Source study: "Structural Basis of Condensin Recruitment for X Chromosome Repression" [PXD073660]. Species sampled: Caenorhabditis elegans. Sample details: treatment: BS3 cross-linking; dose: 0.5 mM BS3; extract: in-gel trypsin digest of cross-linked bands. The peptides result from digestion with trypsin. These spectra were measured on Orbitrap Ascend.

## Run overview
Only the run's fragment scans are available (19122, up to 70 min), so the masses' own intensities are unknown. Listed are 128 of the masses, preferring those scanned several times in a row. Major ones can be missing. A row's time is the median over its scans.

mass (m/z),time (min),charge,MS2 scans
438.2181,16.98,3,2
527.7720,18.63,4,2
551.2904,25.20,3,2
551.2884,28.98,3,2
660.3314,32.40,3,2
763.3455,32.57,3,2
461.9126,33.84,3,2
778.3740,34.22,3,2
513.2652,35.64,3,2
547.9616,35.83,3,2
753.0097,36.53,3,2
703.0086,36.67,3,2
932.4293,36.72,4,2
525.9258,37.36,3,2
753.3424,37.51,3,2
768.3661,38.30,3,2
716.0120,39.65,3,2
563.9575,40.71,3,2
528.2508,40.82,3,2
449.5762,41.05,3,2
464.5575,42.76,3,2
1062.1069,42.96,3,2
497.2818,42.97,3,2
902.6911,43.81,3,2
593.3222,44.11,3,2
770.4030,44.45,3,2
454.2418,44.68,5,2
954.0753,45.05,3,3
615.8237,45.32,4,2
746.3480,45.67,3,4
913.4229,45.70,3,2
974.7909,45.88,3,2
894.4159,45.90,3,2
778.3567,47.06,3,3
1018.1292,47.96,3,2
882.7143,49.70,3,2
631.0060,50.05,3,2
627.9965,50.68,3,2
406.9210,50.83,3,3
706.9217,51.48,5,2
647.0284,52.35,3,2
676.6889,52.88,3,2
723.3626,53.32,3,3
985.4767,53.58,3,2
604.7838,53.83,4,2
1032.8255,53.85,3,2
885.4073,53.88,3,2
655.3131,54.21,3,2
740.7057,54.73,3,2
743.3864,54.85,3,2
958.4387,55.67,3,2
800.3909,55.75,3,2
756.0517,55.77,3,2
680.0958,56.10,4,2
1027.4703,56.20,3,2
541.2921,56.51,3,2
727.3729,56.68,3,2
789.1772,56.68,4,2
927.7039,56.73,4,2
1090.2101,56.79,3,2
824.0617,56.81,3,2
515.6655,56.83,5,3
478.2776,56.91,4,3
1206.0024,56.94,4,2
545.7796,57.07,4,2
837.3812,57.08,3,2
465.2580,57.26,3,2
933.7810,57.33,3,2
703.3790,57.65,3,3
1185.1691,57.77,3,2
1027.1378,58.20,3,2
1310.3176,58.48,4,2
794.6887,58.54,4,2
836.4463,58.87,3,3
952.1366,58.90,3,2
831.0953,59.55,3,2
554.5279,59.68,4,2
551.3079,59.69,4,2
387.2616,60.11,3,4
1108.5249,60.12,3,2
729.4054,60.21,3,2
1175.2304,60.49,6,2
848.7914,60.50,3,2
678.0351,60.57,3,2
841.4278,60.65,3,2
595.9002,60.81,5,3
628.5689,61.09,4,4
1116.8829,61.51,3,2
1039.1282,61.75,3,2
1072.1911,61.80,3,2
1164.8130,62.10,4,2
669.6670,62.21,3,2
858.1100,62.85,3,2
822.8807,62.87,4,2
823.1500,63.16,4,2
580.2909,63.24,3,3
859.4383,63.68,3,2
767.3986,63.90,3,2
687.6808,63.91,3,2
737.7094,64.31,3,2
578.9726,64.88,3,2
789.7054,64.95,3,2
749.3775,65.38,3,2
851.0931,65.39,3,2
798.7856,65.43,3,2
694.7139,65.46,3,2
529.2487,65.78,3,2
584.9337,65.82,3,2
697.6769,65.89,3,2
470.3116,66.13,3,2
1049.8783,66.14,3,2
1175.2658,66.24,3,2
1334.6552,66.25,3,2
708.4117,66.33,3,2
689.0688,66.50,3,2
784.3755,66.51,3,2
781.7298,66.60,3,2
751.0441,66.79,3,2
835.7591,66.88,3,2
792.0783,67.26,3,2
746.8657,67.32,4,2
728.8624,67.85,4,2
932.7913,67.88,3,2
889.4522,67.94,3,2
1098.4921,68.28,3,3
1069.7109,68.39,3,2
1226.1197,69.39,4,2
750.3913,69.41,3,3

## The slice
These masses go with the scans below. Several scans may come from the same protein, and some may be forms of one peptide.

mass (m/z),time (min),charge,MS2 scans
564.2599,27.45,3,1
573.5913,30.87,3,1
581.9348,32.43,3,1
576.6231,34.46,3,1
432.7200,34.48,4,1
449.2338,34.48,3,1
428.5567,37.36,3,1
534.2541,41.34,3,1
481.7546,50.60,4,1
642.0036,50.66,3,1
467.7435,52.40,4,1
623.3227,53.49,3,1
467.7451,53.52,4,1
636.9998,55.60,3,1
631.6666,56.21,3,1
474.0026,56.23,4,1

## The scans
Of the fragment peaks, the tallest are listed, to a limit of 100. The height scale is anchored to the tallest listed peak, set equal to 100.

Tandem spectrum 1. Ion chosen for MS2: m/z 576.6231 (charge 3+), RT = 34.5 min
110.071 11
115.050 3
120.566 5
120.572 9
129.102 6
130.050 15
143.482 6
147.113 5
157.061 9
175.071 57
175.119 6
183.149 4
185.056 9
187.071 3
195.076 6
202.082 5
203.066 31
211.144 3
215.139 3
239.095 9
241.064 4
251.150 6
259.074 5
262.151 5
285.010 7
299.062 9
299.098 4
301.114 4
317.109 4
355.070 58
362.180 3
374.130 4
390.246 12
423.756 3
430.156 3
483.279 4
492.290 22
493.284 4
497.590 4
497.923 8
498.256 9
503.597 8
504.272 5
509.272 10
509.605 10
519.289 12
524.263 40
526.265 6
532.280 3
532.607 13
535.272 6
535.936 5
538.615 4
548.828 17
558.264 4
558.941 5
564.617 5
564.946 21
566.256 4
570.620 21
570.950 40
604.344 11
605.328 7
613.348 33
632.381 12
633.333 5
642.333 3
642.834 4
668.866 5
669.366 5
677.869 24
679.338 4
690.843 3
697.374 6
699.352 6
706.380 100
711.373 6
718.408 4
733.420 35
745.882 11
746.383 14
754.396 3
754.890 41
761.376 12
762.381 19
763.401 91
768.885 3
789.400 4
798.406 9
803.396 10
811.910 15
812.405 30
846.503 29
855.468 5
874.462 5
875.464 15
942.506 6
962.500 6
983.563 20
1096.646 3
Ion assignments:
147.113  y1
390.246  y3
519.289  y4
733.420  y6
846.503  y7
423.756  y7++
983.563  y8
492.290  y8++
1096.646  y9
548.828  y9++
613.348  y10++
677.869  y11++
706.380  y12++
763.401  y13++
509.272  y13+++
203.066  b2
317.109  b3
374.130  b4
129.102  y1-H2O
483.279  y8-H2O++
604.344  y10-H2O++
668.866  y11-H2O++
697.374  y12-H2O++
754.396  y13-H2O++
754.890  y13-NH3++
798.406  y14-NH3++
185.056  b2-H2O
299.098  b3-H2O
175.071  a2
570.620  precursor-H2O+++
570.950  precursor-NH3+++
187.071  internal-GE
202.082  internal-SN
215.139  internal-LT
251.150  internal-IH
301.114  internal-NGE
430.156  internal-NGEE
110.071  imm H
509.605  y13+++ 13C
669.366  y11-H2O++ 13C
Candidate peptides:
  DSNGEEIHLTLESRK (very strong, 99%)

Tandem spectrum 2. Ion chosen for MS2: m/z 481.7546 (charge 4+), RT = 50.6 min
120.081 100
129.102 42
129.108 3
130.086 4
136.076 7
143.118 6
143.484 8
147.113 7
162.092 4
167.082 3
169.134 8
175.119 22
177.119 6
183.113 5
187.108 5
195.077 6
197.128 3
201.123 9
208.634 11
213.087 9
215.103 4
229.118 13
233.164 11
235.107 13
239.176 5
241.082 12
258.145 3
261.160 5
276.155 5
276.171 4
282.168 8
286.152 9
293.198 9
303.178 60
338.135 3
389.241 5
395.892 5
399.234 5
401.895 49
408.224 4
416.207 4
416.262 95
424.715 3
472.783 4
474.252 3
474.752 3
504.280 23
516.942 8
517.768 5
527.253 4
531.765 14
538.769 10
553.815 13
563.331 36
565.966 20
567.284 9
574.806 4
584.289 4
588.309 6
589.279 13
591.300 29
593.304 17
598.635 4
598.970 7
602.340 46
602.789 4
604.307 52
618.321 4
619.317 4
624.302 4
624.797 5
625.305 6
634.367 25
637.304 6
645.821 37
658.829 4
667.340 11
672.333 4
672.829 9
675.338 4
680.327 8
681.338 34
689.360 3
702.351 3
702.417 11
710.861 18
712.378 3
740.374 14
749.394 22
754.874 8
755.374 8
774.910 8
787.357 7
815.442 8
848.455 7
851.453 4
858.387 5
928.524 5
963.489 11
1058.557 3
Ion assignments:
175.119  y1
303.178  y2
416.262  y3
208.634  y3++
563.331  y4
282.168  y4++
634.367  y5
749.394  y6
848.455  y7
963.489  y8
574.806  y9++
618.321  y10++
675.338  y11++
710.861  y12++
774.910  y13++
516.942  y13+++
565.966  y14+++
604.307  y15+++
229.118  b2
504.280  b4
689.360  b6
538.769  b9++
588.309  b10++
645.821  b11++
681.338  b12++
754.874  b13++
286.152  y2-NH3
399.234  y3-NH3
702.351  y12-NH3++
672.333  b6-NH3
637.304  b11-NH3++
672.829  b12-NH3++
201.123  a2
187.108  internal-DV-CO
215.103  internal-DV
233.164  internal-FL-CO
261.160  internal-FL
276.171  internal-FK
120.081  imm F
755.374  b13++ 13C
Candidate peptides:
  IDFKANSK[Carbamidomethyl]DVDAFLQR (strong, 85%)

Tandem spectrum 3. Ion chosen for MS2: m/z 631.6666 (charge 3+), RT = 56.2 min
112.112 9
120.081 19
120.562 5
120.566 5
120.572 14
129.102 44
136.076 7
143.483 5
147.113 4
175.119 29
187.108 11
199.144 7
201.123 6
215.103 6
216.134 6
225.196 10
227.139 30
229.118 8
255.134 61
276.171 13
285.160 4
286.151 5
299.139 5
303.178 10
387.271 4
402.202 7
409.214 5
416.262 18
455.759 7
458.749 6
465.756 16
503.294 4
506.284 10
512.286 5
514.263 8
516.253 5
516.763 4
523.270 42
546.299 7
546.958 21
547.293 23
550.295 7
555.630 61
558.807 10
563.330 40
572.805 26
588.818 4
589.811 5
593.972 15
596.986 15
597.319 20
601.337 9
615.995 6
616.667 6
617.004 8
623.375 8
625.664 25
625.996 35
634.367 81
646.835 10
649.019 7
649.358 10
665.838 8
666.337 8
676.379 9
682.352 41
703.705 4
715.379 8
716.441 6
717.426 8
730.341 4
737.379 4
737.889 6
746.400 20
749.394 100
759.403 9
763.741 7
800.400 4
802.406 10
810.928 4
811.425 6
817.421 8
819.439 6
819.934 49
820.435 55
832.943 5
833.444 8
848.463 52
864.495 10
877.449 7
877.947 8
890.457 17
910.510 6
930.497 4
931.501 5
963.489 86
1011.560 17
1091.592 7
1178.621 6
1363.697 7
Compared with scan 2, this peptide measures about 31.01 Da lighter. Shared peaks include that scan's y1, y2, y3, y4, y5, y6, y7 and y8. Shifted by that mass, divided by the ion's charge: scan 2's b9++ to 523.270, b10++ to 572.805, b12++ to 665.838.
Ion assignments:
175.119  y1
303.178  y2
416.262  y3
563.330  y4
634.367  y5
749.394  y6
848.463  y7
963.489  y8
1091.592  y9
546.299  y9++
1178.621  y10
589.811  y10++
646.835  y11++
1363.697  y12
682.352  y12++
746.400  y13++
819.934  y14++
546.958  y14+++
877.449  y15++
255.134  b2
402.202  b3
601.337  b5
715.379  b6
802.406  b7
930.497  b8
465.756  b8++
523.270  b9++
572.805  b10++
665.838  b12++
286.151  y2-NH3
737.889  y13-NH3++
810.928  y14-H2O++
811.425  y14-NH3++
512.286  b4-H2O
514.263  b9-H2O++
112.112  a1
227.139  a2
625.664  precursor-H2O+++
625.996  precursor-NH3+++
187.108  internal-DV-CO
215.103  internal-DV
216.134  internal-SK
276.171  internal-FK
120.081  imm F
547.293  y14+++ 13C
666.337  b12++ 13C
820.435  y14++ 13C
877.947  y15++ 13C
Candidate peptides:
  [Delta:H(2)C(2)]-IDFKANSKDVDAFLQR (moderate, 70%)

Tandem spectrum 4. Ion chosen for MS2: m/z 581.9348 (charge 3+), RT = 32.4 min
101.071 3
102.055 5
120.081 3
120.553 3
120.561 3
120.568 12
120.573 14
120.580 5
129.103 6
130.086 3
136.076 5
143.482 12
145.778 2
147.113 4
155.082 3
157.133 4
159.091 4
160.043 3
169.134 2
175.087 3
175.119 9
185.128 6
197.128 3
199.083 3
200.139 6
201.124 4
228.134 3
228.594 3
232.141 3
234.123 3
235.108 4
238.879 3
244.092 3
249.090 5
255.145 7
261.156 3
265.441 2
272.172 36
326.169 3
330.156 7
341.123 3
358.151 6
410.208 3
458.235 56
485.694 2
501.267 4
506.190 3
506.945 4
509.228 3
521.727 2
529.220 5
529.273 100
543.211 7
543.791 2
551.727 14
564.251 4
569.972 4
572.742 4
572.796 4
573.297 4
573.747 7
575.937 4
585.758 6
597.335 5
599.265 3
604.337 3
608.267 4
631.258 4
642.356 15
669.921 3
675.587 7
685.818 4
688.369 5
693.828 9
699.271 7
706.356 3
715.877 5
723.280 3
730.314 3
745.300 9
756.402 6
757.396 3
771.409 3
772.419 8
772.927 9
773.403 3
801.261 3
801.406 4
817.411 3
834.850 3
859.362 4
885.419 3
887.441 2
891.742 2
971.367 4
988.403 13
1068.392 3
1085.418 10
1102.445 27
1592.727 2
Ion assignments:
175.119  y1
272.172  y2
458.235  y4
529.273  y5
642.356  y6
756.402  y7
693.828  y12++
358.151  b2
730.314  b5
859.362  b6
988.403  b7
1102.445  b8
551.727  b8++
608.267  b9++
255.145  y2-NH3
341.123  b2-NH3
971.367  b7-NH3
485.694  b7-H2O++
1085.418  b8-NH3
543.211  b8-NH3++
599.265  b9-H2O++
330.156  a2
575.937  precursor-H2O+++
157.133  internal-IA-CO
185.128  internal-IA
200.139  internal-NI-CO
228.134  internal-NI
244.092  internal-EN
102.055  imm E
159.091  imm W
Candidate peptides:
  [Carbamidomethyl]-NWKEDEENIAGEPR (weak, 55%)

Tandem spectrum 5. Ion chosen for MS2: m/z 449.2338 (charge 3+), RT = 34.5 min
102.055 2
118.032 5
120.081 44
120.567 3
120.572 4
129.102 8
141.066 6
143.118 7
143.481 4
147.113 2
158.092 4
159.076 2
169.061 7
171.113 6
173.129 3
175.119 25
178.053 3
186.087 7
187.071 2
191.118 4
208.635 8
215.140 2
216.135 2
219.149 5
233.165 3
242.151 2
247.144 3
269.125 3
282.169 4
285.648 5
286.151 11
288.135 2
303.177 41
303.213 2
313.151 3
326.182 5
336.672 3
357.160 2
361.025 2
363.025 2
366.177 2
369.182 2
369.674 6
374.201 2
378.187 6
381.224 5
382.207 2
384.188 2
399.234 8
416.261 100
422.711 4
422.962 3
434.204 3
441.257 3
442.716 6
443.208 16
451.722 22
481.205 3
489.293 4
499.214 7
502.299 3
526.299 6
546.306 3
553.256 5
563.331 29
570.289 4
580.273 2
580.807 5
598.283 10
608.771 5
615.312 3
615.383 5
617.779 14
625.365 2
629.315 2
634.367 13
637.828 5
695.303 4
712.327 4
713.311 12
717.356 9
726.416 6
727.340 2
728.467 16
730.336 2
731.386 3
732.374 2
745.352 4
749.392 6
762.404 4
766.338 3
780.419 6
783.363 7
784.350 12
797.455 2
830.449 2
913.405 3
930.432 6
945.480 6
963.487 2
Ion assignments:
175.119  y1
303.177  y2
416.261  y3
208.635  y3++
563.331  y4
282.169  y4++
634.367  y5
749.392  y6
945.480  y8
580.807  y10++
637.828  y11++
186.087  b2
712.327  b7
783.363  b8
930.432  b9
286.151  y2-NH3
399.234  y3-NH3
546.306  y4-NH3
731.386  y6-H2O
732.374  y6-NH3
830.449  y7-H2O
629.315  y11-NH3++
169.061  b2-NH3
384.188  b4-NH3
481.205  b5-NH3
580.273  b6-NH3
695.303  b7-NH3
766.338  b8-NH3
913.405  b9-NH3
158.092  a2
159.076  internal-DA-CO
187.071  internal-DA
216.135  internal-SK
242.151  internal-LQ
313.151  internal-SKD[Dehydrated]
120.081  imm F
Candidate peptides:
  ANSKD[Dehydrated]VDAFLQR (very weak, 35%)
  ANSKDVD[Dehydrated]AFLQR (very weak, 35%)
  ANS[Dehydrated]KDVDAFLQR (very weak, 15%)
The peaks do not settle the modification site.

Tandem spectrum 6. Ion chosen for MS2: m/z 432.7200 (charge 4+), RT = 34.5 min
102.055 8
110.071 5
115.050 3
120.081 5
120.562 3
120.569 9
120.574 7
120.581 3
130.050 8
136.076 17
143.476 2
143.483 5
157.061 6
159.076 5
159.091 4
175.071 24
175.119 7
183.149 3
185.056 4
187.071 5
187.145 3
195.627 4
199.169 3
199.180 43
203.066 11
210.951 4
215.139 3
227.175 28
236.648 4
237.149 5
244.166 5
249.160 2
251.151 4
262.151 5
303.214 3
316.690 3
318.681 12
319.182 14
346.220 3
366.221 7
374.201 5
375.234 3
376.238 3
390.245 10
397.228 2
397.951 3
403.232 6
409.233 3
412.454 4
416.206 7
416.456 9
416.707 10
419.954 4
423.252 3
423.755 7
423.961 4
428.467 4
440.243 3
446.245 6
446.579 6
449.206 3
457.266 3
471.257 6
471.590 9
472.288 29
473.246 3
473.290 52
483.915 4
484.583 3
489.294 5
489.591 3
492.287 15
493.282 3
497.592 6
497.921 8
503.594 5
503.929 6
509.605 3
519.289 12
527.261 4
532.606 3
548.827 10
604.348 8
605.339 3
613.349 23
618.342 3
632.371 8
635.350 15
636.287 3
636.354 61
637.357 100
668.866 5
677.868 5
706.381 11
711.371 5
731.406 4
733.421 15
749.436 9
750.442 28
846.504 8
The same neutral mass as scan 1, at another charge and at about the same time. Shared peaks include scan 1's y6, y7, y7++, y8++, y9++, y10++, y11++ and y12++.
Ion assignments:
303.214  y2
390.245  y3
195.627  y3++
519.289  y4
632.371  y5
316.690  y5++
733.421  y6
846.504  y7
423.755  y7++
492.287  y8++
548.827  y9++
366.221  y9+++
613.349  y10++
409.233  y10+++
677.868  y11++
706.381  y12++
471.257  y12+++
203.066  b2
604.348  y10-H2O++
668.866  y11-H2O++
185.056  b2-H2O
175.071  a2
428.467  precursor-NH3++++
457.266  internal-LTLE
102.055  imm E
110.071  imm H
471.590  y12+++ 13C
Candidate peptides:
  DSNGEEIHLTLESRK (very strong, 99%)

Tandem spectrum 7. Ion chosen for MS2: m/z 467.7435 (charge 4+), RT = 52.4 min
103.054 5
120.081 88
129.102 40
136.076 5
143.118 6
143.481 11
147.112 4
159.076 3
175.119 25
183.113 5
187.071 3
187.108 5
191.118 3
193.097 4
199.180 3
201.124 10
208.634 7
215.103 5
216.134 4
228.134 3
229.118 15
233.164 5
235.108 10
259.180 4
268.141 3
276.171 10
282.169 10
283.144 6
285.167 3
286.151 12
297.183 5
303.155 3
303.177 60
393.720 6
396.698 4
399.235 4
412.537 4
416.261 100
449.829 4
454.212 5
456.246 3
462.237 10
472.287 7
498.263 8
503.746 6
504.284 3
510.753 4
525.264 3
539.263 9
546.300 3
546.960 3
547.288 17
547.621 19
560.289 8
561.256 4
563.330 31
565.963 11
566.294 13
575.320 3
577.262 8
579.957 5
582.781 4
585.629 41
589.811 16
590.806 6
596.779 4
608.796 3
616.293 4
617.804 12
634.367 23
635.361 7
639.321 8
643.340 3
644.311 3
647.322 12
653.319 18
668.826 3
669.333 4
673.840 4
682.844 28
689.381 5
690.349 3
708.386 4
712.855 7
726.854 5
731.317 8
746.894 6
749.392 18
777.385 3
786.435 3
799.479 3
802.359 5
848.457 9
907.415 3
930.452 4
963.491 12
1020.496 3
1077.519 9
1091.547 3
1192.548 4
Relative to scan 2, the neutral mass is about 56.04 Da lighter. Recurring here: that scan's y3, y3++, y4, y4++, y5, y6, y7 and y8. Shifted by that mass, divided by the ion's charge: scan 2's b9++ to 510.753, b10++ to 560.289, b11++ to 617.804, b12++ to 653.319, b13++ to 726.854.
Ion assignments:
175.119  y1
303.177  y2
416.261  y3
208.634  y3++
563.330  y4
282.169  y4++
634.367  y5
749.392  y6
848.457  y7
963.491  y8
546.300  y9++
589.811  y10++
647.322  y11++
682.844  y12++
746.894  y13++
498.263  y13+++
547.288  y14+++
585.629  y15+++
229.118  b2
504.284  b4
575.320  b5
690.349  b6
777.385  b7
1020.496  b9
510.753  b9++
560.289  b10++
617.804  b11++
653.319  b12++
726.854  b13++
285.167  y2-H2O
286.151  y2-NH3
399.235  y3-NH3
673.840  y12-H2O++
608.796  b11-H2O++
644.311  b12-H2O++
201.124  a2
159.076  internal-AN[Deamidated]-CO
187.071  internal-AN[Deamidated]
187.108  internal-DV-CO
215.103  internal-DV
216.134  internal-SK
276.171  internal-FK
462.237  internal-DFKA
120.081  imm F
547.621  y14+++ 13C
Candidate peptides:
  IDFKAN[Deamidated]SKDVDAFLQR (very strong, 99%)

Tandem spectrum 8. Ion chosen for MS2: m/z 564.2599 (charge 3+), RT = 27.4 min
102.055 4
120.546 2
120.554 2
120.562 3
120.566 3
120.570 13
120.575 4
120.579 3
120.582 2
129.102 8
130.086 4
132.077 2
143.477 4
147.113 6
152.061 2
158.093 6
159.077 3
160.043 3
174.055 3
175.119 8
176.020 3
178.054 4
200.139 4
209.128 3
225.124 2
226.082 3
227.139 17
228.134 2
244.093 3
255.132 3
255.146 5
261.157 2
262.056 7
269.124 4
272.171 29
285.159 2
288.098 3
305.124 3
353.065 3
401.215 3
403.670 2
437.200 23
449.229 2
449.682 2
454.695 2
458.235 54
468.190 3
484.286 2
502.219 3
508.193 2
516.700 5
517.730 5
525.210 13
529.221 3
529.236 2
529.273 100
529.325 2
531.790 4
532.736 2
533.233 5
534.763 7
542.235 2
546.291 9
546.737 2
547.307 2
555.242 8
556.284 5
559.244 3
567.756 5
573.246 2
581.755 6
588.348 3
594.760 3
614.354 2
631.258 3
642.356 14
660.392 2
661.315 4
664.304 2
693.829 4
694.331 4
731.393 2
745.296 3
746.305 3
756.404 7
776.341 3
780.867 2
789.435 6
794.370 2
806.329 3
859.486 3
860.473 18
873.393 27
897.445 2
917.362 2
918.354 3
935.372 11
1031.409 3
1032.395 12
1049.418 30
Ion assignments:
175.119  y1
272.171  y2
401.215  y3
458.235  y4
529.273  y5
642.356  y6
756.404  y7
693.829  y12++
305.124  b2
806.329  b6
403.670  b6++
935.372  b7
468.190  b7++
1049.418  b8
525.210  b8++
581.755  b9++
158.093  y1-NH3
255.146  y2-NH3
288.098  b2-NH3
917.362  b7-H2O
918.354  b7-NH3
1031.409  b8-H2O
1032.395  b8-NH3
516.700  b8-NH3++
573.246  b9-NH3++
200.139  internal-NI-CO
226.082  internal-EN-H2O
228.134  internal-NI
244.093  internal-EN
102.055  imm E
694.331  y12++ 13C
Candidate peptides:
  NW[Trp->Kynurenin]KEDEENIAGEPR (strong, 90%)

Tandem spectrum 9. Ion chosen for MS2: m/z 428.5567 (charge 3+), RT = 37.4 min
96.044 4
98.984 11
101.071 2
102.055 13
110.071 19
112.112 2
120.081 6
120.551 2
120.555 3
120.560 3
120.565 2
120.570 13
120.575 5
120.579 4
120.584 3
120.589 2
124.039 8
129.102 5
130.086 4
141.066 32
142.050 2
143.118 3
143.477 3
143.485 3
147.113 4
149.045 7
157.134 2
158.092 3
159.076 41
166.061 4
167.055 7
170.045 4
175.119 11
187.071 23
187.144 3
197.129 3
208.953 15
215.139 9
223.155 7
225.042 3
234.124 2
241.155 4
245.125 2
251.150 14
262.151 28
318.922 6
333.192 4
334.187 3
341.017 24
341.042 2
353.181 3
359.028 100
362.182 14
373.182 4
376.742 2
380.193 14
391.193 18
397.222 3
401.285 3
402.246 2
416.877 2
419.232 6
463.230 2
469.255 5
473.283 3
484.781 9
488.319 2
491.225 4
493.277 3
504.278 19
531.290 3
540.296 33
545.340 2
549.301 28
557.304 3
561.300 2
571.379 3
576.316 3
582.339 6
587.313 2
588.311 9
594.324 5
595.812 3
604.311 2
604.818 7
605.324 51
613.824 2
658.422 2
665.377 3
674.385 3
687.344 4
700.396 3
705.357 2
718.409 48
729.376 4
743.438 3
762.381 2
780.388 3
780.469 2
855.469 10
Ion assignments:
175.119  y1
262.151  y2
391.193  y3
504.278  y4
605.324  y5
718.409  y6
855.469  y7
484.781  y8++
549.301  y9++
613.824  y10++
187.071  b2
780.388  b7
158.092  y1-NH3
245.125  y2-NH3
373.182  y3-H2O
587.313  y5-H2O
700.396  y6-H2O
419.232  y7-H2O++
540.296  y9-H2O++
604.818  y10-H2O++
762.381  b7-H2O
159.076  a2
187.144  internal-LT-CO
197.129  internal-LT-H2O
215.139  internal-LT
223.155  internal-IH-CO
251.150  internal-IH
362.182  internal-EIH-H2O
380.193  internal-EIH
493.277  internal-EIHL
102.055  imm E
110.071  imm H
Candidate peptides:
  GEEIHLTLESR (very strong, 99%)

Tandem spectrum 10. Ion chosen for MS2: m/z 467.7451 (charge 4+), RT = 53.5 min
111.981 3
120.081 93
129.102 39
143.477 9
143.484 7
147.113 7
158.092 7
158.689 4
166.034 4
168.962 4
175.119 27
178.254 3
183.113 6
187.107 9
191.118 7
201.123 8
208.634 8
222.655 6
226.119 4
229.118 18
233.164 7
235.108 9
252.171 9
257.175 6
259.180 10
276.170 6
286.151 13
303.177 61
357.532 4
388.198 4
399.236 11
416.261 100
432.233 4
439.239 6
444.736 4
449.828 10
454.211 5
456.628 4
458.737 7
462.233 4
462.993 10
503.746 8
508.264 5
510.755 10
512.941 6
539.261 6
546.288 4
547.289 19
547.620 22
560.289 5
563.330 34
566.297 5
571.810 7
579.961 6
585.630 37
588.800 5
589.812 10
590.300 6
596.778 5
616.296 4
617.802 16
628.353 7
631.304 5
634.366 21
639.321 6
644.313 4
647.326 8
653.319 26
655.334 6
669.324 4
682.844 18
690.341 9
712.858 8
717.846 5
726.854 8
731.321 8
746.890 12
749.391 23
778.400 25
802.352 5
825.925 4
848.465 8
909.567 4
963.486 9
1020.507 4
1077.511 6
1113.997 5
The same precursor as scan 7. The peaks in common include that scan's y7, y8, y10++, y11++, y12++, y13++, y14+++ and y15+++.
Ion assignments:
175.119  y1
303.177  y2
416.261  y3
208.634  y3++
563.330  y4
634.366  y5
749.391  y6
848.465  y7
963.486  y8
589.812  y10++
647.326  y11++
682.844  y12++
746.890  y13++
547.289  y14+++
585.630  y15+++
229.118  b2
690.341  b6
1020.507  b9
510.755  b9++
560.289  b10++
617.802  b11++
653.319  b12++
726.854  b13++
158.092  y1-NH3
286.151  y2-NH3
399.236  y3-NH3
644.313  b12-H2O++
717.846  b13-H2O++
201.123  a2
276.170  internal-FK
462.233  internal-DFKA
120.081  imm F
547.620  y14+++ 13C
Candidate peptides:
  IDFKAN[Deamidated]SKDVDAFLQR (very strong, 99%)

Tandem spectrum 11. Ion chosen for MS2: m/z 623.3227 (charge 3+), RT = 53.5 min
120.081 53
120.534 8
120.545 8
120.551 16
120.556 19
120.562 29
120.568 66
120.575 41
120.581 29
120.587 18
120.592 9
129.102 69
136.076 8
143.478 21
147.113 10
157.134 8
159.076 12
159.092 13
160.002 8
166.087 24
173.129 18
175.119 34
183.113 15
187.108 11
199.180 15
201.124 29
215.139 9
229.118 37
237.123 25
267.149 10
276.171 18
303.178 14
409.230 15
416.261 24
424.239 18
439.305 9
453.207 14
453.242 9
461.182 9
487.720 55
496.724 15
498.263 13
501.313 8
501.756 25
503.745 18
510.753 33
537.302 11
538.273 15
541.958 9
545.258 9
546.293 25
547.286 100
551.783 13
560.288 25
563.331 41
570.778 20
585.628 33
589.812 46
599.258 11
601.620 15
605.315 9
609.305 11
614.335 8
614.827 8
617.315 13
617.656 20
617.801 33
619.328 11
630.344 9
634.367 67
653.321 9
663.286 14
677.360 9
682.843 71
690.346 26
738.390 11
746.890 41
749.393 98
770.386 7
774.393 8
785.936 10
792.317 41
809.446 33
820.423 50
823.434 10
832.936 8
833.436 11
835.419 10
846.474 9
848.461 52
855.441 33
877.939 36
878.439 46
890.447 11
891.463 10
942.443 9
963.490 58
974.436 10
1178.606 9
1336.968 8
Same neutral mass as scan 7, in a different charge state. Shared peaks include that scan's y8, y9++, y10++, y12++, y13++, y13+++, y14+++ and y15+++.
Ion assignments:
175.119  y1
303.178  y2
416.261  y3
563.331  y4
634.367  y5
749.393  y6
848.461  y7
963.490  y8
546.293  y9++
1178.606  y10
589.812  y10++
682.843  y12++
746.890  y13++
498.263  y13+++
820.423  y14++
547.286  y14+++
877.939  y15++
585.628  y15+++
229.118  b2
690.346  b6
453.242  b8++
510.753  b9++
560.288  b10++
617.801  b11++
653.321  b12++
774.393  b14-H2O++
201.124  a2
617.315  precursor-H2O+++
276.171  internal-FK
120.081  imm F
878.439  y15++ 13C
Candidate peptides:
  IDFKAN[Deamidated]SKDVDAFLQR (very strong, 98%)

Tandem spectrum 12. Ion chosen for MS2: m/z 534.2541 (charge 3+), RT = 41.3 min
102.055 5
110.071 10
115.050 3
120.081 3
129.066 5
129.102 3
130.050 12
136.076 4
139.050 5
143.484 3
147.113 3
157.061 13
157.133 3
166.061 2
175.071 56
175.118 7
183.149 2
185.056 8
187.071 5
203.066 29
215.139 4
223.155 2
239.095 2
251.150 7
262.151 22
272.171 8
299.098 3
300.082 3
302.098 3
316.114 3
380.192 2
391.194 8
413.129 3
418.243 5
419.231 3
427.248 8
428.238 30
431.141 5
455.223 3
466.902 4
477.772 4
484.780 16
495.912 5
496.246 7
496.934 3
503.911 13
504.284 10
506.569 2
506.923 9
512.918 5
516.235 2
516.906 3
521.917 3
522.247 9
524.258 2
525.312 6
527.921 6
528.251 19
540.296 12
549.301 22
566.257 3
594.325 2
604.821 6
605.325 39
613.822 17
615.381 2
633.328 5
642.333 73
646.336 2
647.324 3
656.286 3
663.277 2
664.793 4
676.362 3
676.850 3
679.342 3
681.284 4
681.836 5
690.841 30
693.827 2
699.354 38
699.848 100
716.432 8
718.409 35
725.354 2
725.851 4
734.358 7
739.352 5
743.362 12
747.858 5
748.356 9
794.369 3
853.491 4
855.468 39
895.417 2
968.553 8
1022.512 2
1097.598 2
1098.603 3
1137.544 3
Compared with scan 1, the neutral mass is about 127.11 Da lighter. Recurring here: that scan's b2. Shifted by that mass, divided by the ion's charge: scan 1's y13++ to 699.848 (y12++ here), y13+++ to 466.902 (y12+++ here).
Ion assignments:
175.118  y1
262.151  y2
391.194  y3
605.325  y5
718.409  y6
855.468  y7
428.238  y7++
968.553  y8
484.780  y8++
1097.598  y9
549.301  y9++
613.822  y10++
642.333  y11++
699.848  y12++
466.902  y12+++
743.362  y13++
495.912  y13+++
203.066  b2
419.231  y7-H2O++
540.296  y9-H2O++
604.821  y10-H2O++
633.328  y11-H2O++
690.841  y12-H2O++
734.358  y13-H2O++
185.056  b2-H2O
300.082  b3-H2O
175.071  a2
528.251  precursor-H2O+++
187.071  internal-GE
215.139  internal-LT
223.155  internal-IH-CO
251.150  internal-IH
302.098  internal-N[Deamidated]GE
316.114  internal-GEE
380.192  internal-EIH
431.141  internal-N[Deamidated]GEE
102.055  imm E
110.071  imm H
496.246  y13+++ 13C
1098.603  y9 13C
Candidate peptides:
  DSN[Deamidated]GEEIHLTLESR (very strong, 99%)

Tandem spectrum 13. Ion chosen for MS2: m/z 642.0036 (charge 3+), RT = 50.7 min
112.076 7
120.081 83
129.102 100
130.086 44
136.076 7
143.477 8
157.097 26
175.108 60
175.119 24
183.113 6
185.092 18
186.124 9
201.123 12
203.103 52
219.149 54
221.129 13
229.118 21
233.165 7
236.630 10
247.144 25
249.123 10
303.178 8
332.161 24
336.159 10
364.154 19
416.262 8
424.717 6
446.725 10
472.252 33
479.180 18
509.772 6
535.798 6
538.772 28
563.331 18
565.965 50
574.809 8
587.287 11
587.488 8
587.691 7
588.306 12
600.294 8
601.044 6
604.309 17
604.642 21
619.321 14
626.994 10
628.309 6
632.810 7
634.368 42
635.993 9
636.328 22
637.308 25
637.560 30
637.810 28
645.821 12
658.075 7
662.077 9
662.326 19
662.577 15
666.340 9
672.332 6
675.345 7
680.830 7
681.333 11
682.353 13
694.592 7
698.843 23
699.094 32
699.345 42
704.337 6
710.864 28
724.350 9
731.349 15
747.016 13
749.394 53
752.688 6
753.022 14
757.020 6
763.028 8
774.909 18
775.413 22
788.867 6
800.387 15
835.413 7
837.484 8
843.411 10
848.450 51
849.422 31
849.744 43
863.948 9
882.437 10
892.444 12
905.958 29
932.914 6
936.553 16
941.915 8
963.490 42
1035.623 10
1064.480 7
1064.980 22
The same neutral mass as scan 2, in a different charge state and at about the same time. The peaks in common include scan 2's y6, y8, y9++, y11++, y12++, y13++, y14+++ and y15+++.
Ion assignments:
175.119  y1
303.178  y2
416.262  y3
563.331  y4
634.368  y5
749.394  y6
963.490  y8
574.809  y9++
675.345  y11++
710.864  y12++
774.909  y13++
565.965  y14+++
905.958  y15++
604.309  y15+++
229.118  b2
538.772  b9++
588.306  b10++
645.821  b11++
681.333  b12++
666.340  y11-H2O++
672.332  b6-NH3
472.252  b8-H2O++
637.308  b11-NH3++
201.123  a2
635.993  precursor-H2O+++
636.328  precursor-NH3+++
120.081  imm F
604.642  y15+++ 13C
637.810  b11-NH3++ 13C
775.413  y13++ 13C
Candidate peptides:
  IDFKANSK[Carbamidomethyl]DVDAFLQR (strong, 90%)

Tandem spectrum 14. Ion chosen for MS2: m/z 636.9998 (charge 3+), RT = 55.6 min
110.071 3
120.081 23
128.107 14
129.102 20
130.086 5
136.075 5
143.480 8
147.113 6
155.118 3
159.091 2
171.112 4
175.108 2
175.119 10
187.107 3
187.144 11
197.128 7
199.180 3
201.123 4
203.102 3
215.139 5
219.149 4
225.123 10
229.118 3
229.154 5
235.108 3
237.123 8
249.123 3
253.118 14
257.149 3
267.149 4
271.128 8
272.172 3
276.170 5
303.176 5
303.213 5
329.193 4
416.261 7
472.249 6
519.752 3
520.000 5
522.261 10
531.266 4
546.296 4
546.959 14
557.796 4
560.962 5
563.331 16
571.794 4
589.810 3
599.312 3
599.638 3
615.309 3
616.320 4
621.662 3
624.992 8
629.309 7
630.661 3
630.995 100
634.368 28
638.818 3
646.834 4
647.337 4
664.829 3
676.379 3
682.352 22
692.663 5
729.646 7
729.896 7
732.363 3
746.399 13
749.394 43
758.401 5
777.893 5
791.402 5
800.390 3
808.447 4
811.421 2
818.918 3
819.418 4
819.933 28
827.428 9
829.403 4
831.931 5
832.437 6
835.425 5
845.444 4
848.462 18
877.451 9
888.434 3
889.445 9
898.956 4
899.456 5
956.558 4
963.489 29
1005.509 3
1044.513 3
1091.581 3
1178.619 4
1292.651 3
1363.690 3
Compared with scan 13, the neutral mass is about 15.01 Da lighter. Shared peaks include that scan's y1, y2, y3, y4, y5, y6 and y8. Moved by the same mass, divided by the ion's charge: that scan's b9++ to 531.266.
Ion assignments:
175.119  y1
303.176  y2
416.261  y3
563.331  y4
634.368  y5
749.394  y6
848.462  y7
963.489  y8
1091.581  y9
1178.619  y10
589.810  y10++
1292.651  y11
646.834  y11++
1363.690  y12
682.352  y12++
746.399  y13++
819.933  y14++
546.959  y14+++
877.451  y15++
271.128  b2
546.296  b4
531.266  b9++
732.363  y6-NH3
811.421  y14-NH3++
253.118  b2-H2O
599.312  b5-H2O
800.390  b7-H2O
522.261  b9-H2O++
571.794  b10-H2O++
629.309  b11-H2O++
664.829  b12-H2O++
128.107  a1
630.995  precursor-H2O+++
276.170  internal-FK
120.081  imm F
647.337  y11++ 13C
Candidate peptides:
  [Acetyl]-IDFKANSKDVDAFLQR (strong, 85%)

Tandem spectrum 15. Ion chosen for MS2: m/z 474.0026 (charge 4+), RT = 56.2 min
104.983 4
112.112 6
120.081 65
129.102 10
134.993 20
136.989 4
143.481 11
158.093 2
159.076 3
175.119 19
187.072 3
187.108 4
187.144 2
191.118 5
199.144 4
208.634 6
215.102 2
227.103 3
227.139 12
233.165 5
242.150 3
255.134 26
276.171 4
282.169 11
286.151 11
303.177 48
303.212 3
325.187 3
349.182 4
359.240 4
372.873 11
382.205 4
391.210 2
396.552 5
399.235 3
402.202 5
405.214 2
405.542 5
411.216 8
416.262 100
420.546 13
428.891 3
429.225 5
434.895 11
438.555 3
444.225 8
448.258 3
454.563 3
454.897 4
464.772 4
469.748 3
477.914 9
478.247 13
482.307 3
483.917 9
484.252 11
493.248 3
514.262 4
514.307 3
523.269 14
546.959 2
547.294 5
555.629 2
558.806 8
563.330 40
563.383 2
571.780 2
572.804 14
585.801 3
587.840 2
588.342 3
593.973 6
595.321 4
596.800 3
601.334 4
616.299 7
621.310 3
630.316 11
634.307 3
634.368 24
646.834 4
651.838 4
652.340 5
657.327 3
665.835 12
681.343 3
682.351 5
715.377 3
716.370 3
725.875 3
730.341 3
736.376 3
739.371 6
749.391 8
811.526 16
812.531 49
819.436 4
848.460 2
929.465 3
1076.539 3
Relative to scan 13, this peptide measures about 31.01 Da lighter. Recurring here: scan 13's y1, y2, y3, y4, y5 and y6. Shifted by that mass, divided by the ion's charge: scan 13's b9++ to 523.269, b10++ to 572.804, b11++ to 630.316, b12++ to 665.835.
Ion assignments:
175.119  y1
303.177  y2
416.262  y3
208.634  y3++
563.330  y4
282.169  y4++
634.368  y5
749.391  y6
848.460  y7
646.834  y11++
682.351  y12++
546.959  y14+++
255.134  b2
402.202  b3
601.334  b5
715.377  b6
523.269  b9++
349.182  b9+++
572.804  b10++
382.205  b10+++
630.316  b11++
420.546  b11+++
665.835  b12++
444.225  b12+++
739.371  b13++
493.248  b13+++
158.093  y1-NH3
286.151  y2-NH3
399.235  y3-NH3
514.262  b9-H2O++
621.310  b11-H2O++
657.327  b12-NH3++
112.112  a1
227.139  a2
469.748  precursor-NH3++++
159.076  internal-DA-CO
187.072  internal-DA
187.108  internal-DV-CO
215.102  internal-DV
242.150  internal-LQ
276.171  internal-FK
120.081  imm F
Candidate peptides:
  [Delta:H(2)C(2)]-IDFKANSKDVDAFLQR (strong, 85%)

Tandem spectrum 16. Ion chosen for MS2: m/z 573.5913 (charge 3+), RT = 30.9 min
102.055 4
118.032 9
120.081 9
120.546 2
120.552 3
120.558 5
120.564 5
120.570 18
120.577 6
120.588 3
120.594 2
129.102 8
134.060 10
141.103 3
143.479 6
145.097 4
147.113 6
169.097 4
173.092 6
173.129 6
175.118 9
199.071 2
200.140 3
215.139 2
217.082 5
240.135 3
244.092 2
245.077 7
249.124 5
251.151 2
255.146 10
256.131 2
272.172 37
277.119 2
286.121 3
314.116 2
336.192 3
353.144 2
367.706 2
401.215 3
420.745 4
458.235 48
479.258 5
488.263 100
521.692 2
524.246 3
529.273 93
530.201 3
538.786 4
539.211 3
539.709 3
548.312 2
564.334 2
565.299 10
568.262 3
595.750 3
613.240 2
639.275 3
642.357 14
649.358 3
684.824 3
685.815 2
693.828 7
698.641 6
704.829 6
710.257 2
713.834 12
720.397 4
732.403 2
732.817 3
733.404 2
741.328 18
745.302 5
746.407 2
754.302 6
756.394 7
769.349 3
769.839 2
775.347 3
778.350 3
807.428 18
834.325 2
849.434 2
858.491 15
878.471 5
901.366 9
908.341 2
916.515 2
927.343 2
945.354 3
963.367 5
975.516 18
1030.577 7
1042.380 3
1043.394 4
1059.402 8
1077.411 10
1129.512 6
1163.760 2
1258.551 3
Against scan 8, this peptide measures about 27.99 Da heavier. Recurring here: scan 8's y1, y2, y3, y4, y5, y6, y7 and y12++. Shifted by that mass, divided by the ion's charge: scan 8's b6 to 834.325, b7 to 963.367, b8 to 1077.411, b8++ to 539.211, b9++ to 595.750.
Ion assignments:
175.118  y1
272.172  y2
401.215  y3
458.235  y4
529.273  y5
642.357  y6
756.394  y7
1129.512  y10
1258.551  y11
693.828  y12++
353.144  b5++
834.325  b6
963.367  b7
1077.411  b8
539.211  b8++
595.750  b9++
255.146  y2-NH3
684.824  y12-H2O++
945.354  b7-H2O
1059.402  b8-H2O
530.201  b8-H2O++
102.055  imm E
539.709  b8++ 13C
Candidate peptides:
  NW[Dioxidation]KEDEENIAGEPR (strong, 90%)

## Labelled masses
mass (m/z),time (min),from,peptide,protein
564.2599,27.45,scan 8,NW[Trp->Kynurenin]KEDEENIAGEPR,dpy-26
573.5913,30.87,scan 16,NW[Dioxidation]KEDEENIAGEPR,dpy-26
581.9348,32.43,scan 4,[Carbamidomethyl]-NWKEDEENIAGEPR (uncertain),"dpy-26, if the peptide is right"
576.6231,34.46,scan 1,DSNGEEIHLTLESRK,dpy-26
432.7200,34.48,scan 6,DSNGEEIHLTLESRK,dpy-26
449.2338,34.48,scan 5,ANSKD[Dehydrated]VDAFLQR (site uncertain),dpy-26
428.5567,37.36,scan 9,GEEIHLTLESR,dpy-26
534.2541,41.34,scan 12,DSN[Deamidated]GEEIHLTLESR,dpy-26
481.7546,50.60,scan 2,IDFKANSK[Carbamidomethyl]DVDAFLQR,dpy-26
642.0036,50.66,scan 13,IDFKANSK[Carbamidomethyl]DVDAFLQR,dpy-26
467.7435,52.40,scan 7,IDFKAN[Deamidated]SKDVDAFLQR,dpy-26
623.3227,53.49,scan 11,IDFKAN[Deamidated]SKDVDAFLQR,dpy-26
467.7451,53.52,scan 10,IDFKAN[Deamidated]SKDVDAFLQR,dpy-26
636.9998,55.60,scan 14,[Acetyl]-IDFKANSKDVDAFLQR,dpy-26
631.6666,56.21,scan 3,[Delta:H(2)C(2)]-IDFKANSKDVDAFLQR (uncertain),"dpy-26, if the peptide is right"
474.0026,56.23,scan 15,[Delta:H(2)C(2)]-IDFKANSKDVDAFLQR,dpy-26

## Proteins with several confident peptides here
- Scans 1, 2, 5, 6, 7, 8, 9, 10, 11, 12, 13, 14, 15 and 16: 6 peptides of Condensin complex subunit dpy-26 (dpy-26, G5EGE9). These scans cover residues 134-148 and 185-214 of its 1263 residues. Scans 3 and 4 may belong here too.